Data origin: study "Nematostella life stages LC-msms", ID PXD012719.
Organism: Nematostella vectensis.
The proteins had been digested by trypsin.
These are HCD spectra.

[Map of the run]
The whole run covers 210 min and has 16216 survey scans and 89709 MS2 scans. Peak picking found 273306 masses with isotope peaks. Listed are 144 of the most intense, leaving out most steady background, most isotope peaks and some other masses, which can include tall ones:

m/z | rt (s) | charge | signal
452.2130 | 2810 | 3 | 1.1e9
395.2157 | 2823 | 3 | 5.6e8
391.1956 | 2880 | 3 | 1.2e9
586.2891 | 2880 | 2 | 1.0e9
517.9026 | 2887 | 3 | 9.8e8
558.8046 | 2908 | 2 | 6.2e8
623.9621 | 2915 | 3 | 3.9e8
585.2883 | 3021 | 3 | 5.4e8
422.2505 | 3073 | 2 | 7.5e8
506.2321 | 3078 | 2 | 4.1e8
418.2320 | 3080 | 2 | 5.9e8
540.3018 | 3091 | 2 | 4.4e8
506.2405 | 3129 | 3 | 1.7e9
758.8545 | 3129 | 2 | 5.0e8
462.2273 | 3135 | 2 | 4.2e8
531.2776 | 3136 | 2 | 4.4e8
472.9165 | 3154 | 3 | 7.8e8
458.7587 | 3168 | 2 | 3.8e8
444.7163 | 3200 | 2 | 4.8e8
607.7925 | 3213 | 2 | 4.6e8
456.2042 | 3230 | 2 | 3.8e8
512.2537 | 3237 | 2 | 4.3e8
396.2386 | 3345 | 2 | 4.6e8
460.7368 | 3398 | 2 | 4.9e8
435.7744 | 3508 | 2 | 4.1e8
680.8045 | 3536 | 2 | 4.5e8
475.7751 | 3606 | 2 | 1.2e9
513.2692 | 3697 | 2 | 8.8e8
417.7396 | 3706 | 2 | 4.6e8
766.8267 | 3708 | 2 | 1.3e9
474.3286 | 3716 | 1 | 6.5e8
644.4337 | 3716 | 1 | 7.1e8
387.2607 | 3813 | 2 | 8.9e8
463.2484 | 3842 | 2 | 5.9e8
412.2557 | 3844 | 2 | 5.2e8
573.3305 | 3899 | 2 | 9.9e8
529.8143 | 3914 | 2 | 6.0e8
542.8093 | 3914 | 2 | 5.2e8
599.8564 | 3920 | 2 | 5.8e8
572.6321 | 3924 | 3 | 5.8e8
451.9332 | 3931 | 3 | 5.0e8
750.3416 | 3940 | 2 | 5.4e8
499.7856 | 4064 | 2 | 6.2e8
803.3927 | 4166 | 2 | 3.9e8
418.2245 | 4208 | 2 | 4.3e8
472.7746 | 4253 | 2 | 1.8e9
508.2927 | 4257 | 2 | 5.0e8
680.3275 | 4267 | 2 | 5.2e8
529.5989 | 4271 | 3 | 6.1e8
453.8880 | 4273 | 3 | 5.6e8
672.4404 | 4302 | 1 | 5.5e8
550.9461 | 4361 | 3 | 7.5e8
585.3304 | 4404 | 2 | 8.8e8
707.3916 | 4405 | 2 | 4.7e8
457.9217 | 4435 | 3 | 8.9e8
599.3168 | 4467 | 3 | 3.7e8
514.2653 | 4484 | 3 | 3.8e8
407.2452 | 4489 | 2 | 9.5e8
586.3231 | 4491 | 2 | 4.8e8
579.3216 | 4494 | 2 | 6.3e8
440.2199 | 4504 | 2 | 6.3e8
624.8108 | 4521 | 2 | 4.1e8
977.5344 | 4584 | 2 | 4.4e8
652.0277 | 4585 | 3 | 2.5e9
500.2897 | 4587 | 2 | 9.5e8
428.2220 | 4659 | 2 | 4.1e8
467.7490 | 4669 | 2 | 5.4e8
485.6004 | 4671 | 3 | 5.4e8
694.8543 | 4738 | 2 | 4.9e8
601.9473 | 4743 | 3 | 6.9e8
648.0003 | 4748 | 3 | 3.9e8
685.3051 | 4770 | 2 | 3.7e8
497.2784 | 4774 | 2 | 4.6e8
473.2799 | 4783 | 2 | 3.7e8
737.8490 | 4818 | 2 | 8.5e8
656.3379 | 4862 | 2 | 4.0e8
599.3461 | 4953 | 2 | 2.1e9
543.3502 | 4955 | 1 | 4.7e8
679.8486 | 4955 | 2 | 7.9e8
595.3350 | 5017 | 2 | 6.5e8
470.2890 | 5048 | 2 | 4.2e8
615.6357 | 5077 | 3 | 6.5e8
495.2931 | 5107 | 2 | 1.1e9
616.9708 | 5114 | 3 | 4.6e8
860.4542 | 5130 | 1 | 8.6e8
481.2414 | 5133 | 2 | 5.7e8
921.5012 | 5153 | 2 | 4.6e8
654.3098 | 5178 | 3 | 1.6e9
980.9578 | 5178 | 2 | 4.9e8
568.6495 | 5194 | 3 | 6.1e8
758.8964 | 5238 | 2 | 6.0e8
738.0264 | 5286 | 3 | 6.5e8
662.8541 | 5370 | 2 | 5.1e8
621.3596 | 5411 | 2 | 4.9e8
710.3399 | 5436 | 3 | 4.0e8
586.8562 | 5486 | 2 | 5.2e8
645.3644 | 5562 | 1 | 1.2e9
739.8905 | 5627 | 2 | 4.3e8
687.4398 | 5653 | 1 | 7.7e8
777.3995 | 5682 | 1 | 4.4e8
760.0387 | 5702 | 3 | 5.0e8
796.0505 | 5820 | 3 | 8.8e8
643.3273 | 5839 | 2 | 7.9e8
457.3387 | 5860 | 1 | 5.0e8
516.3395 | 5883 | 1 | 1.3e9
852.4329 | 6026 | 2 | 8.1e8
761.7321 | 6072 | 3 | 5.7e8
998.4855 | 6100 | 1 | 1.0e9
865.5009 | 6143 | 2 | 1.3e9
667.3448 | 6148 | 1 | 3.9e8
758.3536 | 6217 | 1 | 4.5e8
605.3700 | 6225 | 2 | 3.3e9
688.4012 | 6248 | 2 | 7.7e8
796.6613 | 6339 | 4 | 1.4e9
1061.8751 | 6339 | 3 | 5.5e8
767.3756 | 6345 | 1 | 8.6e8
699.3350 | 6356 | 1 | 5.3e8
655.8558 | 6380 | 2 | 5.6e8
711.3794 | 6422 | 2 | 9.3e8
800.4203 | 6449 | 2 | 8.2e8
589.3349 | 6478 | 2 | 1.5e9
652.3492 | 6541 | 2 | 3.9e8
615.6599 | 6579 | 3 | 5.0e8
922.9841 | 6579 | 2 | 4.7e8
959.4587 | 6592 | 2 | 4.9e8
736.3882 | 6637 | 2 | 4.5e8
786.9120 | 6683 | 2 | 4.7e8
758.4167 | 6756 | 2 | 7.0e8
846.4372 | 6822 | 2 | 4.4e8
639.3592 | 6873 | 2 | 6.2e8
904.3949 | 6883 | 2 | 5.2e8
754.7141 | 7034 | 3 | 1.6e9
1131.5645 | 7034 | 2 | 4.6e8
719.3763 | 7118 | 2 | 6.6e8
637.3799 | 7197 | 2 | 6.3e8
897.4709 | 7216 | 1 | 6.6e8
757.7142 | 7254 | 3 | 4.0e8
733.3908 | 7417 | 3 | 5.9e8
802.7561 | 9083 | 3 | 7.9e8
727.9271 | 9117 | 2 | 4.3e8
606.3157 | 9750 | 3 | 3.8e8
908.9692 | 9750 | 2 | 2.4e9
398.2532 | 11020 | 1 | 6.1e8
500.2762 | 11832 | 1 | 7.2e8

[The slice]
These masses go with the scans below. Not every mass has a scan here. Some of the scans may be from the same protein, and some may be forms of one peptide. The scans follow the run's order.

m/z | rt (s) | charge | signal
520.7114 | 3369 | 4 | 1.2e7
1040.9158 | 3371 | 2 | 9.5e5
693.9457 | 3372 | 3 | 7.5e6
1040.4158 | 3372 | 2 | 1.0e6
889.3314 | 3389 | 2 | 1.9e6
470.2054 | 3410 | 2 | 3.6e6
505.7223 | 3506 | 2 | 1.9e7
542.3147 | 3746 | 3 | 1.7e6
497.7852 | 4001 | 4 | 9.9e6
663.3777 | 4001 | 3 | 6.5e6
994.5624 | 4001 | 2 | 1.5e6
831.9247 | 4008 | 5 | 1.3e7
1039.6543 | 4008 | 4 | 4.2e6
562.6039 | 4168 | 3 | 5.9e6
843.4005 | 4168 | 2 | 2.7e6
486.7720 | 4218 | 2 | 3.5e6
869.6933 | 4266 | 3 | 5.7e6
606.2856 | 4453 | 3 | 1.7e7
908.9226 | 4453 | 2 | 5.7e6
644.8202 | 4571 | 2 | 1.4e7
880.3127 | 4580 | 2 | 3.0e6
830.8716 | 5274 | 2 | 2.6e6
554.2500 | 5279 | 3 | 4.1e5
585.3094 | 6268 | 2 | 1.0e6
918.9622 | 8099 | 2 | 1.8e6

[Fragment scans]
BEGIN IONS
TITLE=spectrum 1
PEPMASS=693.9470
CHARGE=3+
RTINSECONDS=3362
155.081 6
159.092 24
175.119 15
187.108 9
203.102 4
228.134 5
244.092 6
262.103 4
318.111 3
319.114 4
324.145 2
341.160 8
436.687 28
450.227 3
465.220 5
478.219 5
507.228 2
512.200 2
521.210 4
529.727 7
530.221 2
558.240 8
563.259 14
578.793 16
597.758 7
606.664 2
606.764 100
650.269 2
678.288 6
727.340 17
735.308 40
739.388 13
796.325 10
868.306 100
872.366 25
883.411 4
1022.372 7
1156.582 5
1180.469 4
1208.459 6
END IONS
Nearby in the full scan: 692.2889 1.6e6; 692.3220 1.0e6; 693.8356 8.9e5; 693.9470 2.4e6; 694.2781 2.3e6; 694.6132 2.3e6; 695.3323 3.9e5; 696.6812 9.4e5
Best candidate: FRC[+57.0215]EC[+57.0215]DPGWHGDLC[+57.0215]DR (confidence 99%)
Source protein: EGF-like domain-containing protein (NEMVEDRAFT_v1g240820, A7RUQ1)
Interpreted peaks:
ion	m/z
y(10)^2	606.764
b(6)	868.306
y(6)	735.308
y(7)^2	436.687
y(7)	872.366
imm(W)	159.092
y(1)	175.119
y(4)	563.259
internal PGW	341.160
y(9)^2	558.240
y(8)^2	529.727
y(10)-H2O^2	597.758
internal PG	155.081
y(5)	678.288
b(9)	1208.459
internal PGWH	478.219
a(9)	1180.469
y(8)-NH3^2	521.210
internal PGWHGD	650.269
internal WH	324.145

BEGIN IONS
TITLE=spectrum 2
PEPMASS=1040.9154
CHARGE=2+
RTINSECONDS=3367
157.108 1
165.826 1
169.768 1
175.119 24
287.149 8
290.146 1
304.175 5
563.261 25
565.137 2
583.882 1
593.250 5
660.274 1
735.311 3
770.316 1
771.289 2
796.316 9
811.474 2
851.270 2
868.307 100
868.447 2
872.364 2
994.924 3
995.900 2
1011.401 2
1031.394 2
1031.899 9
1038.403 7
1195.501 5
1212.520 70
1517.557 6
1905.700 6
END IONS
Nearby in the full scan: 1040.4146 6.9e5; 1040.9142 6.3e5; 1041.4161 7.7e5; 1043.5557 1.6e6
Best candidate: FRC[+57.0215]EC[+57.0215]DPGWHGDLC[+57.0215]DR at M+1 (confidence 99%)
Source protein: EGF-like domain-containing protein (NEMVEDRAFT_v1g240820, A7RUQ1)
Interpreted peaks:
ion	m/z
b(6)	868.307
y(10)	1212.520
y(4)	563.261
y(1)	175.119
precursor-NH3^2	1031.899
b(2)-NH3	287.149
b(12)	1517.557
b(15)	1905.700
y(10)-NH3	1195.501
b(2)	304.175
b(4)	593.250
y(6)	735.311
y(7)	872.364
internal C[+57.0215]EC[+57.0215]D	565.137
y(5)-H2O	660.274
y(2)	290.146
y(1)-H2O	157.108

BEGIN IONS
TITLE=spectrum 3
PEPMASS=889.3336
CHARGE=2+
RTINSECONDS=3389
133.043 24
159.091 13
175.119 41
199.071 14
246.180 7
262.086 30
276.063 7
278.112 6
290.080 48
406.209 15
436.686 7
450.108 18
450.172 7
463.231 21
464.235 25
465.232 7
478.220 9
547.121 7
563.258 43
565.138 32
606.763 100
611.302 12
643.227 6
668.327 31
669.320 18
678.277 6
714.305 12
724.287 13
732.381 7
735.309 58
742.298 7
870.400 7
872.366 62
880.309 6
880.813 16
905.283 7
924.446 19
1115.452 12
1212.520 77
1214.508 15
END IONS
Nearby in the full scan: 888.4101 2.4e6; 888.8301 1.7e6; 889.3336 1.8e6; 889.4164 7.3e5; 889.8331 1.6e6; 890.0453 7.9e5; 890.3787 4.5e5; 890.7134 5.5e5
Best candidate: C[+57.0215]EC[+57.0215]DPGWHGDLC[+57.0215]DR at M+1 (confidence 99%)
Source protein: EGF-like domain-containing protein (NEMVEDRAFT_v1g240820, A7RUQ1)
Interpreted peaks:
ion	m/z
y(10)^2	606.763
y(10)	1212.520
y(7)	872.366
y(6)	735.309
b(2)	290.080
y(4)	563.258
y(1)	175.119
b(4)	565.138
a(2)	262.086
a(1)	133.043
b(3)	450.108
precursor-NH3^2 M+1	880.813
imm(W)	159.091
y(9)	1115.452
internal PGWH	478.220
internal C[+57.0215]D	276.063
y(7)^2	436.686
b(4)-H2O	547.121
y(3)	450.172
b(7)	905.283
precursor-NH3^2	880.309
y(5)	678.277

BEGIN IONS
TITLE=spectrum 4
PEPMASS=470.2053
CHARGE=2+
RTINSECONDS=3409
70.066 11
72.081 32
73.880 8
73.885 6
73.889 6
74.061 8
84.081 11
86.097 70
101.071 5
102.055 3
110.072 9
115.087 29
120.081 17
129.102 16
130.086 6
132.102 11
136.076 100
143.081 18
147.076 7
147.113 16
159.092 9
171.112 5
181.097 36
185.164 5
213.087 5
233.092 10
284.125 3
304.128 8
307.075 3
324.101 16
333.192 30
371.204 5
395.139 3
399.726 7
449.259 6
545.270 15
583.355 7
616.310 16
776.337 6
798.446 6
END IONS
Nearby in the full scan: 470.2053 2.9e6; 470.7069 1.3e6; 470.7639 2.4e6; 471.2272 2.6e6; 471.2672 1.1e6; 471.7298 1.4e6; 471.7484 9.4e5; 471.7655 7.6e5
Best candidate: YC[+57.0215]APDWK (confidence 98%)
Source protein: EGF-like domain-containing protein (NEMVEDRAFT_v1g240820, A7RUQ1)
Interpreted peaks:
ion	m/z
imm(Y)	136.076
y(2)	333.192
y(1)	147.113
y(1)-H2O	129.102
b(2)	324.101
y(5)	616.310
y(4)	545.270
imm(K-NH3)	84.081
imm(P)	70.066
imm(W)	159.092
y(6)	776.337
y(1)-NH3	130.086
internal APD	284.125
b(3)	395.139

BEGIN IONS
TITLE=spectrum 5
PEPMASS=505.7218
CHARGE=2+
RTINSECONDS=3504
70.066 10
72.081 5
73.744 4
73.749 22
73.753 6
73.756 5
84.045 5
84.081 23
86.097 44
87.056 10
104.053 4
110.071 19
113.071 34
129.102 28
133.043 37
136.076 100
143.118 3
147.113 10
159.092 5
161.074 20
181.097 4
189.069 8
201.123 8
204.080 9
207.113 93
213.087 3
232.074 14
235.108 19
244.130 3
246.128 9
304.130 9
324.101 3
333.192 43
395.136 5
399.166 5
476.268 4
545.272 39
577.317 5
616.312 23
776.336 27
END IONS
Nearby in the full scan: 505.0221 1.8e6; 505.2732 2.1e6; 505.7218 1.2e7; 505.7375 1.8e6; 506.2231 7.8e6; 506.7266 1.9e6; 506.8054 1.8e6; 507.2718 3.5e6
Relative to scan 4, the neutral mass is about 71.03 Da heavier. Recurring here: that scan's y(1), y(2), y(4), y(5) and y(6). Moved by the same mass: that scan's b(2) to 395.136 (b(3) here).
Best candidate: AYC[+57.0215]APDWK (confidence 99%)
Source protein: EGF-like domain-containing protein (NEMVEDRAFT_v1g240820, A7RUQ1)
Interpreted peaks:
ion	m/z
imm(Y)	136.076
a(2)	207.113
y(2)	333.192
y(4)	545.272
imm(C(cam))	133.043
y(1)-H2O	129.102
y(6)	776.336
imm(K-NH3)	84.081
y(5)	616.312
b(2)	235.108
internal C[+57.0215]A	232.074
y(1)	147.113
imm(P)	70.066
internal C[+57.0215]A-CO	204.080
b(3)	395.136
imm(W)	159.092
internal PDW	399.166
internal YC[+57.0215]	324.101
internal PD	213.087

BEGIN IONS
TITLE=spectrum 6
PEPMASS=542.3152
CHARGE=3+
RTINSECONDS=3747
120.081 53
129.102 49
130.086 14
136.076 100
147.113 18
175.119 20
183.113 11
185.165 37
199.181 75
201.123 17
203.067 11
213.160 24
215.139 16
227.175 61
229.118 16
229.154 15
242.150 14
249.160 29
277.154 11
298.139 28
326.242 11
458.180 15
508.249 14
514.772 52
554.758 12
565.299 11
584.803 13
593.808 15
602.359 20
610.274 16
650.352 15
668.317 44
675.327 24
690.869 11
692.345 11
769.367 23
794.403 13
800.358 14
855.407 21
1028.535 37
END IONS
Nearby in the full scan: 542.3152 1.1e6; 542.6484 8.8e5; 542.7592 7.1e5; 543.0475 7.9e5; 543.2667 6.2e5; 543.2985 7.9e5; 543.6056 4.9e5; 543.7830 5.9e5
Best candidate: LLVIGTPAEEGGGGKVK (confidence 90%)
Source protein: Peptidase M20 domain-containing protein 2 (NEMVEDRAFT_v1g132910, A7SUT4)
Interpreted peaks:
ion	m/z
a(2)	199.181
b(2)	227.175
y(11)^2	514.772
y(1)-H2O	129.102
y(11)	1028.535
internal PAE	298.139
y(7)	602.359
y(1)	147.113
y(13)^2	593.808
y(2)-NH3	229.154
y(14)^2	650.352
y(1)-NH3	130.086
y(13)-H2O^2	584.803
y(12)^2	565.299
y(15)-H2O^2	690.869
b(3)	326.242

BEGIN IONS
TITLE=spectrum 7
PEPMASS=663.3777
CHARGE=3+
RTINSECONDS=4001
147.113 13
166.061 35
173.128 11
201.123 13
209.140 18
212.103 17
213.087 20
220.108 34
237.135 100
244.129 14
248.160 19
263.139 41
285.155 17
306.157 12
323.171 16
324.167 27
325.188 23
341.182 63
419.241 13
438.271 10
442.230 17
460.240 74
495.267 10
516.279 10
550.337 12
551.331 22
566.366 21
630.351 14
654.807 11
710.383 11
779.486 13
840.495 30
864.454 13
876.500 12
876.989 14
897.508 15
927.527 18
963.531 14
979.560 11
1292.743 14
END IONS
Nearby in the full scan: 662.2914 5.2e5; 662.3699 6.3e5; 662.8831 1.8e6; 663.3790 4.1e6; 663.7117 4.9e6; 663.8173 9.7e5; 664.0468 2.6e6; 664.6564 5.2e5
Best candidate: VHSIIAEGGVKPNIIPDKT (confidence 90%)
Source protein: Peptidase M20 domain-containing protein 2 (NEMVEDRAFT_v1g132910, A7SUT4)
Interpreted peaks:
ion	m/z
b(2)	237.135
y(4)	460.240
internal PDK	341.182
b(3)	324.167
internal PNI	325.188
y(2)	248.160
a(2)	209.140
y(4)-H2O	442.230
y(8)	897.508
y(18)^3	630.351
b(10)	963.531
b(9)	864.454
b(4)-H2O	419.241
b(5)	550.337
b(3)-H2O	306.157
y(17)^2	876.500
internal PNII	438.271

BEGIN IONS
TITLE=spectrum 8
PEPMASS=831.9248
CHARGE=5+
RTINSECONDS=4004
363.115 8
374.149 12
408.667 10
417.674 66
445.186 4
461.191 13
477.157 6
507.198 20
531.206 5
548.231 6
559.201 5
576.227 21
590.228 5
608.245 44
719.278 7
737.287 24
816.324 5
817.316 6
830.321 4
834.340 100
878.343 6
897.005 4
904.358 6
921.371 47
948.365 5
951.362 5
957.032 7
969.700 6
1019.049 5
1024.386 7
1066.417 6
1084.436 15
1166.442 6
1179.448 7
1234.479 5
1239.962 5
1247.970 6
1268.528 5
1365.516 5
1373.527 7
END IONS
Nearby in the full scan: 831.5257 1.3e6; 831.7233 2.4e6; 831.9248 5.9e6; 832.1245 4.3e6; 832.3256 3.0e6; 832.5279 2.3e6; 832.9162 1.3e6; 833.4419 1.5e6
Best candidate: AMC[+57.0215]NVPC[+57.0215]HFGAC[+57.0215]PHDPNKC[+57.0215]EC[+57.0215]YSNYYSPETGC[+57.0215]DR at M+2 (confidence 75%); alternatively AMC[+57.0215]NVPC[+57.0215]HFGAC[+57.0215]PHDPN[+0.9840]KC[+57.0215]EC[+57.0215]YSNYYSPETGC[+57.0215]DR at M+1 (confidence 5%); alternatively AMC[+57.0215]NVPC[+57.0215]HFGAC[+57.0215]PHDPNKC[+57.0215]EC[+57.0215]YSN[+0.9840]YYSPETGC[+57.0215]DR at M+1 (confidence 5%)
Source protein: EGF-like domain-containing protein (NEMVEDRAFT_v1g240820, A7RUQ1)
Interpreted peaks (best match):
ion	m/z
y(7)	834.340
y(7)^2	417.674
y(8)	921.371
y(5)	608.245
y(6)	737.287
b(5)	576.227
y(4)	507.198
y(9)	1084.436
y(8)^2	461.191
internal C[+57.0215]NV	374.149
y(7)-H2O^2	408.667
b(3)	363.115
y(6)-H2O	719.278
y(7)-NH3	817.316
a(5)	548.231
b(4)	477.157
y(9)-H2O	1066.417
b(24)^3	969.700
b(5)-NH3	559.201
y(7)-H2O	816.324

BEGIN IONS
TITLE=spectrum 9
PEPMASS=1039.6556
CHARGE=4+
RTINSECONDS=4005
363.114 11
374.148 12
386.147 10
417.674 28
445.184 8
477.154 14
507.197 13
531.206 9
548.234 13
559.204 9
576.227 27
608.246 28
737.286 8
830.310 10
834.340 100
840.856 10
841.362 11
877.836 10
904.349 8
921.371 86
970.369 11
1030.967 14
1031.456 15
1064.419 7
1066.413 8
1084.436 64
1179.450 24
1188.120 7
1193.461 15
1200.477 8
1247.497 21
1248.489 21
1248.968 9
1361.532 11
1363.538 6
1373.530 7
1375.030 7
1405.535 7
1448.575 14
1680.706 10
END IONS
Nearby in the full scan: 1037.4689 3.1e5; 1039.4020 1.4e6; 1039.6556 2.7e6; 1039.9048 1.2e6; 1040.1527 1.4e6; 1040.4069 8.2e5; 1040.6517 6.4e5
Best candidate: AMC[+57.0215]NVPC[+57.0215]HFGAC[+57.0215]PHDPNKC[+57.0215]EC[+57.0215]YSNYYSPETGC[+57.0215]DR at M+2 (confidence 90%)
Source protein: EGF-like domain-containing protein (NEMVEDRAFT_v1g240820, A7RUQ1)
Interpreted peaks:
ion	m/z
y(7)	834.340
y(8)	921.371
y(9)	1084.436
y(5)	608.246
y(7)^2	417.674
b(5)	576.227
y(10)	1247.497
y(29)^3	1193.461
y(12)	1448.575
b(4)	477.154
a(5)	548.234
y(4)	507.197
internal C[+57.0215]NV	374.148
b(3)	363.114
y(11)	1361.532
b(8)	970.369
b(15)^2	877.836
internal GAC[+57.0215]P	386.147
b(5)-NH3	559.204
y(20)-H2O^2	1248.968
y(6)	737.286
y(8)-NH3	904.349
y(19)^2	1200.477
b(12)	1405.535
y(22)^2	1375.030

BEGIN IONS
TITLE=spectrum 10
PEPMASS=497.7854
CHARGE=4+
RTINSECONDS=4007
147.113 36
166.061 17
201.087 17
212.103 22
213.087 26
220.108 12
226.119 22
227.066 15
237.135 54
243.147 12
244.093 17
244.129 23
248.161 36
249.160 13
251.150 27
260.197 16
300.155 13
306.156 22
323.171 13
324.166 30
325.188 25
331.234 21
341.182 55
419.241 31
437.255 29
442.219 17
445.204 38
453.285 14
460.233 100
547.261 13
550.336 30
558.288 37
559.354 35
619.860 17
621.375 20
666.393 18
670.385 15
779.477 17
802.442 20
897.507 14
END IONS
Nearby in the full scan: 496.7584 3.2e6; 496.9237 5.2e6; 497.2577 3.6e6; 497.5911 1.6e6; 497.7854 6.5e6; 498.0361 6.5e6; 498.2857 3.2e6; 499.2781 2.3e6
The same neutral mass as scan 7, at another charge and at about the same time. Recurring here: scan 7's b(2), b(3), b(5), y(2) and y(8).
Best candidate: VHSIIAEGGVKPNIIPDKT (confidence 99%)
Source protein: Peptidase M20 domain-containing protein 2 (NEMVEDRAFT_v1g132910, A7SUT4)
Interpreted peaks:
ion	m/z
internal PDK	341.182
b(2)	237.135
y(2)	248.161
b(4)-H2O	419.241
b(3)	324.166
b(5)	550.336
b(4)	437.255
internal PNI	325.188
b(3)-H2O	306.156
b(6)	621.375
internal EGG	244.093
y(12)^2	619.860
y(8)	897.507
internal KPNI	453.285

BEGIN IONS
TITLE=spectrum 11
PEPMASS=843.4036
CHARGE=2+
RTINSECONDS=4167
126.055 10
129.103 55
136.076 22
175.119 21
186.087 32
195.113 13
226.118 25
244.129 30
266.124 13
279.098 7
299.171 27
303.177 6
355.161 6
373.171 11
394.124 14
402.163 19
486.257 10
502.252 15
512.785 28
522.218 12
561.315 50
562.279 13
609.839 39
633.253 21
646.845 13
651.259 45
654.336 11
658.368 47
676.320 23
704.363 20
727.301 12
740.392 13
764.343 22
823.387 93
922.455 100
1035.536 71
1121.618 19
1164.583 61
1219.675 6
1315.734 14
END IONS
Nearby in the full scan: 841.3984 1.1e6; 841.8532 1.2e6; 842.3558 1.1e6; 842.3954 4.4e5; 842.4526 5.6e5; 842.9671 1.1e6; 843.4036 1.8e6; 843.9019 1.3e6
Best candidate: YDDKEIVFNC[+57.0215]VQR (confidence 99%)
Source protein: Glutathione S-transferase 3, mitochondrial (NEMVEDRAFT_v1g240887, A7RV33)
Interpreted peaks:
ion	m/z
y(7)	922.455
y(6)	823.387
y(8)	1035.536
y(9)	1164.583
b(5)	651.259
internal DK	244.129
y(5)	676.320
b(6)	764.343
imm(Y)	136.076
b(5)-H2O	633.253
y(1)	175.119
y(11)^2	704.363
b(3)	394.124
y(4)	562.279
y(10)^2	646.845
b(4)	522.218
internal DKE	373.171
internal DKEI	486.257
b(2)	279.098
y(2)	303.177
internal DKE-H2O	355.161

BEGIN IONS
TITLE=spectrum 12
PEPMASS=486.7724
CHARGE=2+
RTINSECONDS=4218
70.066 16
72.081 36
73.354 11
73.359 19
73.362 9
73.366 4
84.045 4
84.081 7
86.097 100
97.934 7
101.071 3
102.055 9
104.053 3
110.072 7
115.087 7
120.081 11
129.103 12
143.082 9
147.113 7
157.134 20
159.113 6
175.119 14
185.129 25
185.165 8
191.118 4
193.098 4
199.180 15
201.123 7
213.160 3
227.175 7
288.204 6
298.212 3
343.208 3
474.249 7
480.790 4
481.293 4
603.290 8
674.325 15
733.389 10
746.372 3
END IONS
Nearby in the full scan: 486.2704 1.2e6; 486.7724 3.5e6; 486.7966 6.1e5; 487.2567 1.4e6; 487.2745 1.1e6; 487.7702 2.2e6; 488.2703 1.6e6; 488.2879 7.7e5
Best candidate: ALLAEMAPR at M+1 (confidence 99%)
Source protein: Nuclear pore complex protein Nup98-Nup96 (NEMVEDRAFT_v1g103213, A7S3D3)
Interpreted peaks:
ion	m/z
imm(L/I)	86.097
b(2)	185.129
a(2)	157.134
imm(P)	70.066
y(6)	674.325
internal LL-CO	199.180
y(1)	175.119
imm(E)	102.055
y(5)	603.290
internal LL	227.175
y(4)	474.249
imm(E-H2O)	84.045
b(3)	298.212
y(3)	343.208
imm(M)	104.053

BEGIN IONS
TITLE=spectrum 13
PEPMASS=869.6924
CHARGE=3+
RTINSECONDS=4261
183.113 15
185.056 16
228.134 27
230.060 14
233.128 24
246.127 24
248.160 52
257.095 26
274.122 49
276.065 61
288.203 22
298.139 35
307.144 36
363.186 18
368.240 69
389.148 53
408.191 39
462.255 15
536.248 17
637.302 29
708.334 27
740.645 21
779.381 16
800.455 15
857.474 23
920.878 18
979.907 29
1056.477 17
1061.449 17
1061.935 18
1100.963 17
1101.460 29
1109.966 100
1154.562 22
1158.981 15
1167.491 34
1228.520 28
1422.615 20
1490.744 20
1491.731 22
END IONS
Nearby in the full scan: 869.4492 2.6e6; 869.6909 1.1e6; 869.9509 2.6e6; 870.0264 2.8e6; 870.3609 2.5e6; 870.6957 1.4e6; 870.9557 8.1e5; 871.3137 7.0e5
Best candidate: LC[+57.0215]DPYTQC[+57.0215]FGHGDYNAATQTC[+57.0215]K (confidence 99%)
Source protein: EGF-like domain-containing protein (NEMVEDRAFT_v1g240820, A7RUQ1)
Interpreted peaks:
ion	m/z
y(19)^2	1109.966
internal C[+57.0215]D	276.065
b(3)	389.148
b(2)	274.122
y(3)	408.191
y(2)	307.144
y(20)^2	1167.491
y(17)^2	979.907
y(5)	637.302
y(19)-NH3^2	1101.460
y(11)	1228.520
y(6)	708.334
a(2)	246.127
y(13)	1422.615
y(16)-NH3^2	920.878
y(9)	1056.477
y(4)	536.248
y(18)^2	1061.449
y(19)-H2O^2	1100.963
y(7)	779.381
y(20)-NH3^2	1158.981

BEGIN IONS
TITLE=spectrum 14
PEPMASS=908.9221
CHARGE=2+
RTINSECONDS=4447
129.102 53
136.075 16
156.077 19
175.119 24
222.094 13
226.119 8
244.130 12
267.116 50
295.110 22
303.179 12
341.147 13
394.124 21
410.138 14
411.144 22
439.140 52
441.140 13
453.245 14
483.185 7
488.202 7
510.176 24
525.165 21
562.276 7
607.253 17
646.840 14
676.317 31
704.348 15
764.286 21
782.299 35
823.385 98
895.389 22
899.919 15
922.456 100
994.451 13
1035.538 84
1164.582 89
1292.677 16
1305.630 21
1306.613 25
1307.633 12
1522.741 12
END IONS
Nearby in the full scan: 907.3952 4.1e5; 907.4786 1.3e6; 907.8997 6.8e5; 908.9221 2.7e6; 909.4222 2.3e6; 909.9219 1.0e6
Relative to scan 11, this peptide measures about 131.04 Da heavier. The peaks in common include scan 11's y(4), y(5), y(6), y(7), y(8), y(9), y(10)^2 and y(11)^2. Shifted by that mass: scan 11's b(2) to 410.138 (b(3) here), b(3) to 525.165 (b(4) here), b(5) to 782.299 (b(6) here), b(6) to 895.389 (b(7) here).
Best candidate: MYDDKEIVFNC[+57.0215]VQR (confidence 99%)
Source protein: Glutathione S-transferase 3, mitochondrial (NEMVEDRAFT_v1g240887, A7RV33)
Interpreted peaks:
ion	m/z
y(7)	922.456
y(6)	823.385
y(9)	1164.582
y(8)	1035.538
a(2)	267.116
b(6)	782.299
y(5)	676.317
y(1)	175.119
b(2)	295.110
b(7)	895.389
b(6)-H2O	764.286
b(4)	525.165
internal YDD	394.124
imm(Y)	136.075
y(10)	1292.677
precursor-H2O^2	899.919
y(11)^2	704.348
b(3)	410.138
y(10)^2	646.840
b(8)	994.451
internal DK	244.130
y(2)	303.179
y(12)	1522.741
y(4)	562.276

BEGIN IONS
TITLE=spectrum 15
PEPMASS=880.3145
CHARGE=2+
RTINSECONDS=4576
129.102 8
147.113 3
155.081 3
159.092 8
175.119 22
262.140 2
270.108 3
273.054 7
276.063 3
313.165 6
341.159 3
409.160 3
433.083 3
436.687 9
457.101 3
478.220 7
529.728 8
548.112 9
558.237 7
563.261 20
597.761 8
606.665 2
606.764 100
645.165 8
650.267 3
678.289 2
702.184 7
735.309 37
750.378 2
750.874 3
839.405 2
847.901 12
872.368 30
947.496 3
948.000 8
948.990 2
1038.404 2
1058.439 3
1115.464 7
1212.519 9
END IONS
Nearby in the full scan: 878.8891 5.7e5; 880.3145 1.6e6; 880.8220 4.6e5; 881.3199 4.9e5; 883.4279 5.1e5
Relative to scan 1, the neutral mass is about 320.20 Da lighter. The peaks in common include that scan's y(4), y(5), y(6), y(7), y(7)^2, y(8)^2, y(9)^2 and y(10)^2. Moved by the same mass: that scan's b(6) to 548.112 (b(4) here).
Best candidate: C[+39.9949]EC[+57.0215]DPGWHGDLC[+57.0215]DR (confidence 75%); alternatively anything else (confidence 25%)
Source protein: EGF-like domain-containing protein (NEMVEDRAFT_v1g240820, A7RUQ1), if the peptide is right
Interpreted peaks:
ion	m/z
y(10)^2	606.764
y(6)	735.309
y(7)	872.368
y(1)	175.119
y(4)	563.261
y(7)^2	436.687
y(10)	1212.519
b(4)	548.112
imm(W)	159.092
y(10)-H2O^2	597.761
y(8)^2	529.728
b(5)	645.165
y(9)^2	558.237
internal PGWH	478.220
y(9)	1115.464
b(6)	702.184
b(2)	273.054
internal PGWHGD	650.267
internal PGW	341.159
internal PG	155.081
internal DPG	270.108
y(8)	1058.439
internal C[+57.0215]D	276.063
b(3)	433.083
y(5)	678.289

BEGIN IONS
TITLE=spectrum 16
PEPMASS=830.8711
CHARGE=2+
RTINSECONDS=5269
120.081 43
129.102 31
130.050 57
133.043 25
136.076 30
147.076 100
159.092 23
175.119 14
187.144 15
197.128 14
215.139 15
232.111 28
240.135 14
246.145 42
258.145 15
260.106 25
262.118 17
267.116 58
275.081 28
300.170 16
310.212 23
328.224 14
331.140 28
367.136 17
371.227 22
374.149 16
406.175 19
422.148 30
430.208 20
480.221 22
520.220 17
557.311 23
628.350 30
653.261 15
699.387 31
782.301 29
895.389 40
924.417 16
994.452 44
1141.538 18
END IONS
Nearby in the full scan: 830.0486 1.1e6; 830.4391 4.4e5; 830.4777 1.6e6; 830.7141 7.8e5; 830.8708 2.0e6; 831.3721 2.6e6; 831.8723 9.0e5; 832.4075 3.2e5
Against scan 14, the neutral mass is about 156.10 Da lighter. Shared peaks include scan 14's b(6), b(7) and b(8). Shifted by that mass: that scan's y(2) to 147.076 (y(1) here), y(4) to 406.175 (y(3) here), y(5) to 520.220 (y(4) here).
Best candidate: MYDDKEIVFNC[+57.0215]VQ (confidence 99%)
Source protein: Glutathione S-transferase 3, mitochondrial (NEMVEDRAFT_v1g240887, A7RV33)
Interpreted peaks:
ion	m/z
y(1)	147.076
a(2)	267.116
y(1)-NH3	130.050
b(8)	994.452
imm(F)	120.081
y(2)	246.145
b(7)	895.389
imm(Y)	136.076
internal FNC[+57.0215]	422.148
b(6)	782.301
internal NC[+57.0215]	275.081
internal C[+57.0215]V-CO	232.111
imm(C(cam))	133.043
internal C[+57.0215]V	260.106
internal KEI	371.227
y(3)	406.175
y(4)	520.220
internal FN	262.118
internal NC[+57.0215]V	374.149
internal KE	258.145
b(5)	653.261
internal KE-H2O	240.135

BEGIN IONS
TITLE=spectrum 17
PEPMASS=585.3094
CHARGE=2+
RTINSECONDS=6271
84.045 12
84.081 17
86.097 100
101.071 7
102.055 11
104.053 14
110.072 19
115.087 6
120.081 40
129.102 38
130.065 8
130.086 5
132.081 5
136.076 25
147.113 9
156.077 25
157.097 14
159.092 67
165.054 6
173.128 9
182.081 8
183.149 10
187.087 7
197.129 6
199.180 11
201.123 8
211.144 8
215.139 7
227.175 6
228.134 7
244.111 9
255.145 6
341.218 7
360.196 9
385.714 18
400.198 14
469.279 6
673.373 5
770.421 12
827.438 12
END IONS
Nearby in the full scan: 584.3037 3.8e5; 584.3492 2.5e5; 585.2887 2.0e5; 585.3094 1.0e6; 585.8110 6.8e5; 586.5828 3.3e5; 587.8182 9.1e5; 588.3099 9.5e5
Best candidate: VGWGPGFTLVH (confidence 99%)
Source protein: Nuclear pore complex protein Nup98-Nup96 (NEMVEDRAFT_v1g103213, A7S3D3)
Interpreted peaks:
ion	m/z
imm(L/I)	86.097
imm(W)	159.092
imm(F)	120.081
a(2)	129.102
y(1)	156.077
imm(H)	110.072
y(7)^2	385.714
b(4)	400.198
b(2)	157.097
y(8)	827.438
y(7)	770.421
internal GW	244.111
internal TL	215.139
internal TL-H2O	197.129
y(2)	255.145
y(4)	469.279
y(6)	673.373

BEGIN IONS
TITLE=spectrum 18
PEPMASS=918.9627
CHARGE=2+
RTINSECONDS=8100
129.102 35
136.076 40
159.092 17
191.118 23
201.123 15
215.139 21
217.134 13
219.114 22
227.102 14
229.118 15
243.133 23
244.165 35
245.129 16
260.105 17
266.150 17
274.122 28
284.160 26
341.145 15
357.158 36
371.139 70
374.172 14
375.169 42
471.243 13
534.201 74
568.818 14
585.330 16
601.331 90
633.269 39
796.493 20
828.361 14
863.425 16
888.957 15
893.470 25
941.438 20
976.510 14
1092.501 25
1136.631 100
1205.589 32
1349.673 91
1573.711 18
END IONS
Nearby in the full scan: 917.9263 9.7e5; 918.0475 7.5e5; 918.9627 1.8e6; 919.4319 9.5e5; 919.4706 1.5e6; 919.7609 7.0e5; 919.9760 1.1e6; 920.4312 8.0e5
Best candidate: LC[+57.0215]TLPFEIFDPEISR (confidence 90%)
Source protein: Lysophospholipid acyltransferase 7 (NEMVEDRAFT_v1g108675, A7S8D7)
Interpreted peaks:
ion	m/z
y(11)	1349.673
y(5)	601.331
b(3)	375.169
b(3)-H2O	357.158
b(2)	274.122
y(7)	863.425
y(8)	976.510
internal PFE	374.172

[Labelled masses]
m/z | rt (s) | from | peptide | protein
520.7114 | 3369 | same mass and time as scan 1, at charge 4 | FRC[+57.0215]EC[+57.0215]DPGWHGDLC[+57.0215]DR | EGF-like domain-containing protein (A7RUQ1)
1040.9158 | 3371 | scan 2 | FRC[+57.0215]EC[+57.0215]DPGWHGDLC[+57.0215]DR at M+1 | EGF-like domain-containing protein (A7RUQ1)
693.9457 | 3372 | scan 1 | FRC[+57.0215]EC[+57.0215]DPGWHGDLC[+57.0215]DR | EGF-like domain-containing protein (A7RUQ1)
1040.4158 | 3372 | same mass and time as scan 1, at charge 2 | FRC[+57.0215]EC[+57.0215]DPGWHGDLC[+57.0215]DR | EGF-like domain-containing protein (A7RUQ1)
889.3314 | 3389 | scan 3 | C[+57.0215]EC[+57.0215]DPGWHGDLC[+57.0215]DR at M+1 | EGF-like domain-containing protein (A7RUQ1)
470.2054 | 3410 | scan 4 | YC[+57.0215]APDWK | EGF-like domain-containing protein (A7RUQ1)
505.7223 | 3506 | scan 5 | AYC[+57.0215]APDWK | EGF-like domain-containing protein (A7RUQ1)
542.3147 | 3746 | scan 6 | LLVIGTPAEEGGGGKVK | Peptidase M20 domain-containing protein 2 (A7SUT4)
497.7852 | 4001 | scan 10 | VHSIIAEGGVKPNIIPDKT | Peptidase M20 domain-containing protein 2 (A7SUT4)
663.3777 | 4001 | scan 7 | VHSIIAEGGVKPNIIPDKT | Peptidase M20 domain-containing protein 2 (A7SUT4)
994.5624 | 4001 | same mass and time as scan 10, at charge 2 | VHSIIAEGGVKPNIIPDKT | Peptidase M20 domain-containing protein 2 (A7SUT4)
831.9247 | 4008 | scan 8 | AMC[+57.0215]NVPC[+57.0215]HFGAC[+57.0215]PHDPNKC[+57.0215]EC[+57.0215]YSNYYSPETGC[+57.0215]DR at M+2 (uncertain) | EGF-like domain-containing protein (A7RUQ1)
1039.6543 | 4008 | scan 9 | AMC[+57.0215]NVPC[+57.0215]HFGAC[+57.0215]PHDPNKC[+57.0215]EC[+57.0215]YSNYYSPETGC[+57.0215]DR at M+2 | EGF-like domain-containing protein (A7RUQ1)
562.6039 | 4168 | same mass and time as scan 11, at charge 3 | YDDKEIVFNC[+57.0215]VQR | Glutathione S-transferase 3, mitochondrial (A7RV33)
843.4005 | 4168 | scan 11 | YDDKEIVFNC[+57.0215]VQR | Glutathione S-transferase 3, mitochondrial (A7RV33)
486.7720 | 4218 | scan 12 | ALLAEMAPR at M+1 | Nuclear pore complex protein Nup98-Nup96 (A7S3D3)
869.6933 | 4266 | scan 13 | LC[+57.0215]DPYTQC[+57.0215]FGHGDYNAATQTC[+57.0215]K | EGF-like domain-containing protein (A7RUQ1)
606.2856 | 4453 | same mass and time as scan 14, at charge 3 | MYDDKEIVFNC[+57.0215]VQR | Glutathione S-transferase 3, mitochondrial (A7RV33)
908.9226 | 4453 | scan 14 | MYDDKEIVFNC[+57.0215]VQR | Glutathione S-transferase 3, mitochondrial (A7RV33)
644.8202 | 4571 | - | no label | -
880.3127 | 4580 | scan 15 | C[+39.9949]EC[+57.0215]DPGWHGDLC[+57.0215]DR (uncertain) | EGF-like domain-containing protein (A7RUQ1), if the peptide is right
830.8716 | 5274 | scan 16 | MYDDKEIVFNC[+57.0215]VQ | Glutathione S-transferase 3, mitochondrial (A7RV33)
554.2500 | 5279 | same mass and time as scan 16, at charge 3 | MYDDKEIVFNC[+57.0215]VQ | Glutathione S-transferase 3, mitochondrial (A7RV33)
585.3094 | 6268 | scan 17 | VGWGPGFTLVH | Nuclear pore complex protein Nup98-Nup96 (A7S3D3)
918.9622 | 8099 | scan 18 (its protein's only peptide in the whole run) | LC[+57.0215]TLPFEIFDPEISR | Lysophospholipid acyltransferase 7 (A7S8D7) (rests on one peptide)

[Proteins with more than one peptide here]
- Scans 1, 2, 3, 4, 5, 8, 9 and 13: 6 peptides of EGF-like domain-containing protein (NEMVEDRAFT_v1g240820, A7RUQ1). These scans cover residues 53-74 and 151-208 of its 670 residues. Scan 15 may belong here too.
- Scans 6, 7 and 10: 2 peptides of Peptidase M20 domain-containing protein 2 (NEMVEDRAFT_v1g132910, A7SUT4). These scans cover residues 126-142 and 221-239 of its 377 residues.
- Scans 11, 14 and 16: 3 peptides of Glutathione S-transferase 3, mitochondrial (NEMVEDRAFT_v1g240887, A7RV33). These scans cover residues 45-58 of its 139 residues.
- Scans 12 and 17: 2 peptides of Nuclear pore complex protein Nup98-Nup96 (NEMVEDRAFT_v1g103213, A7S3D3). These scans cover residues 407-417 and 939-947 of its 1097 residues.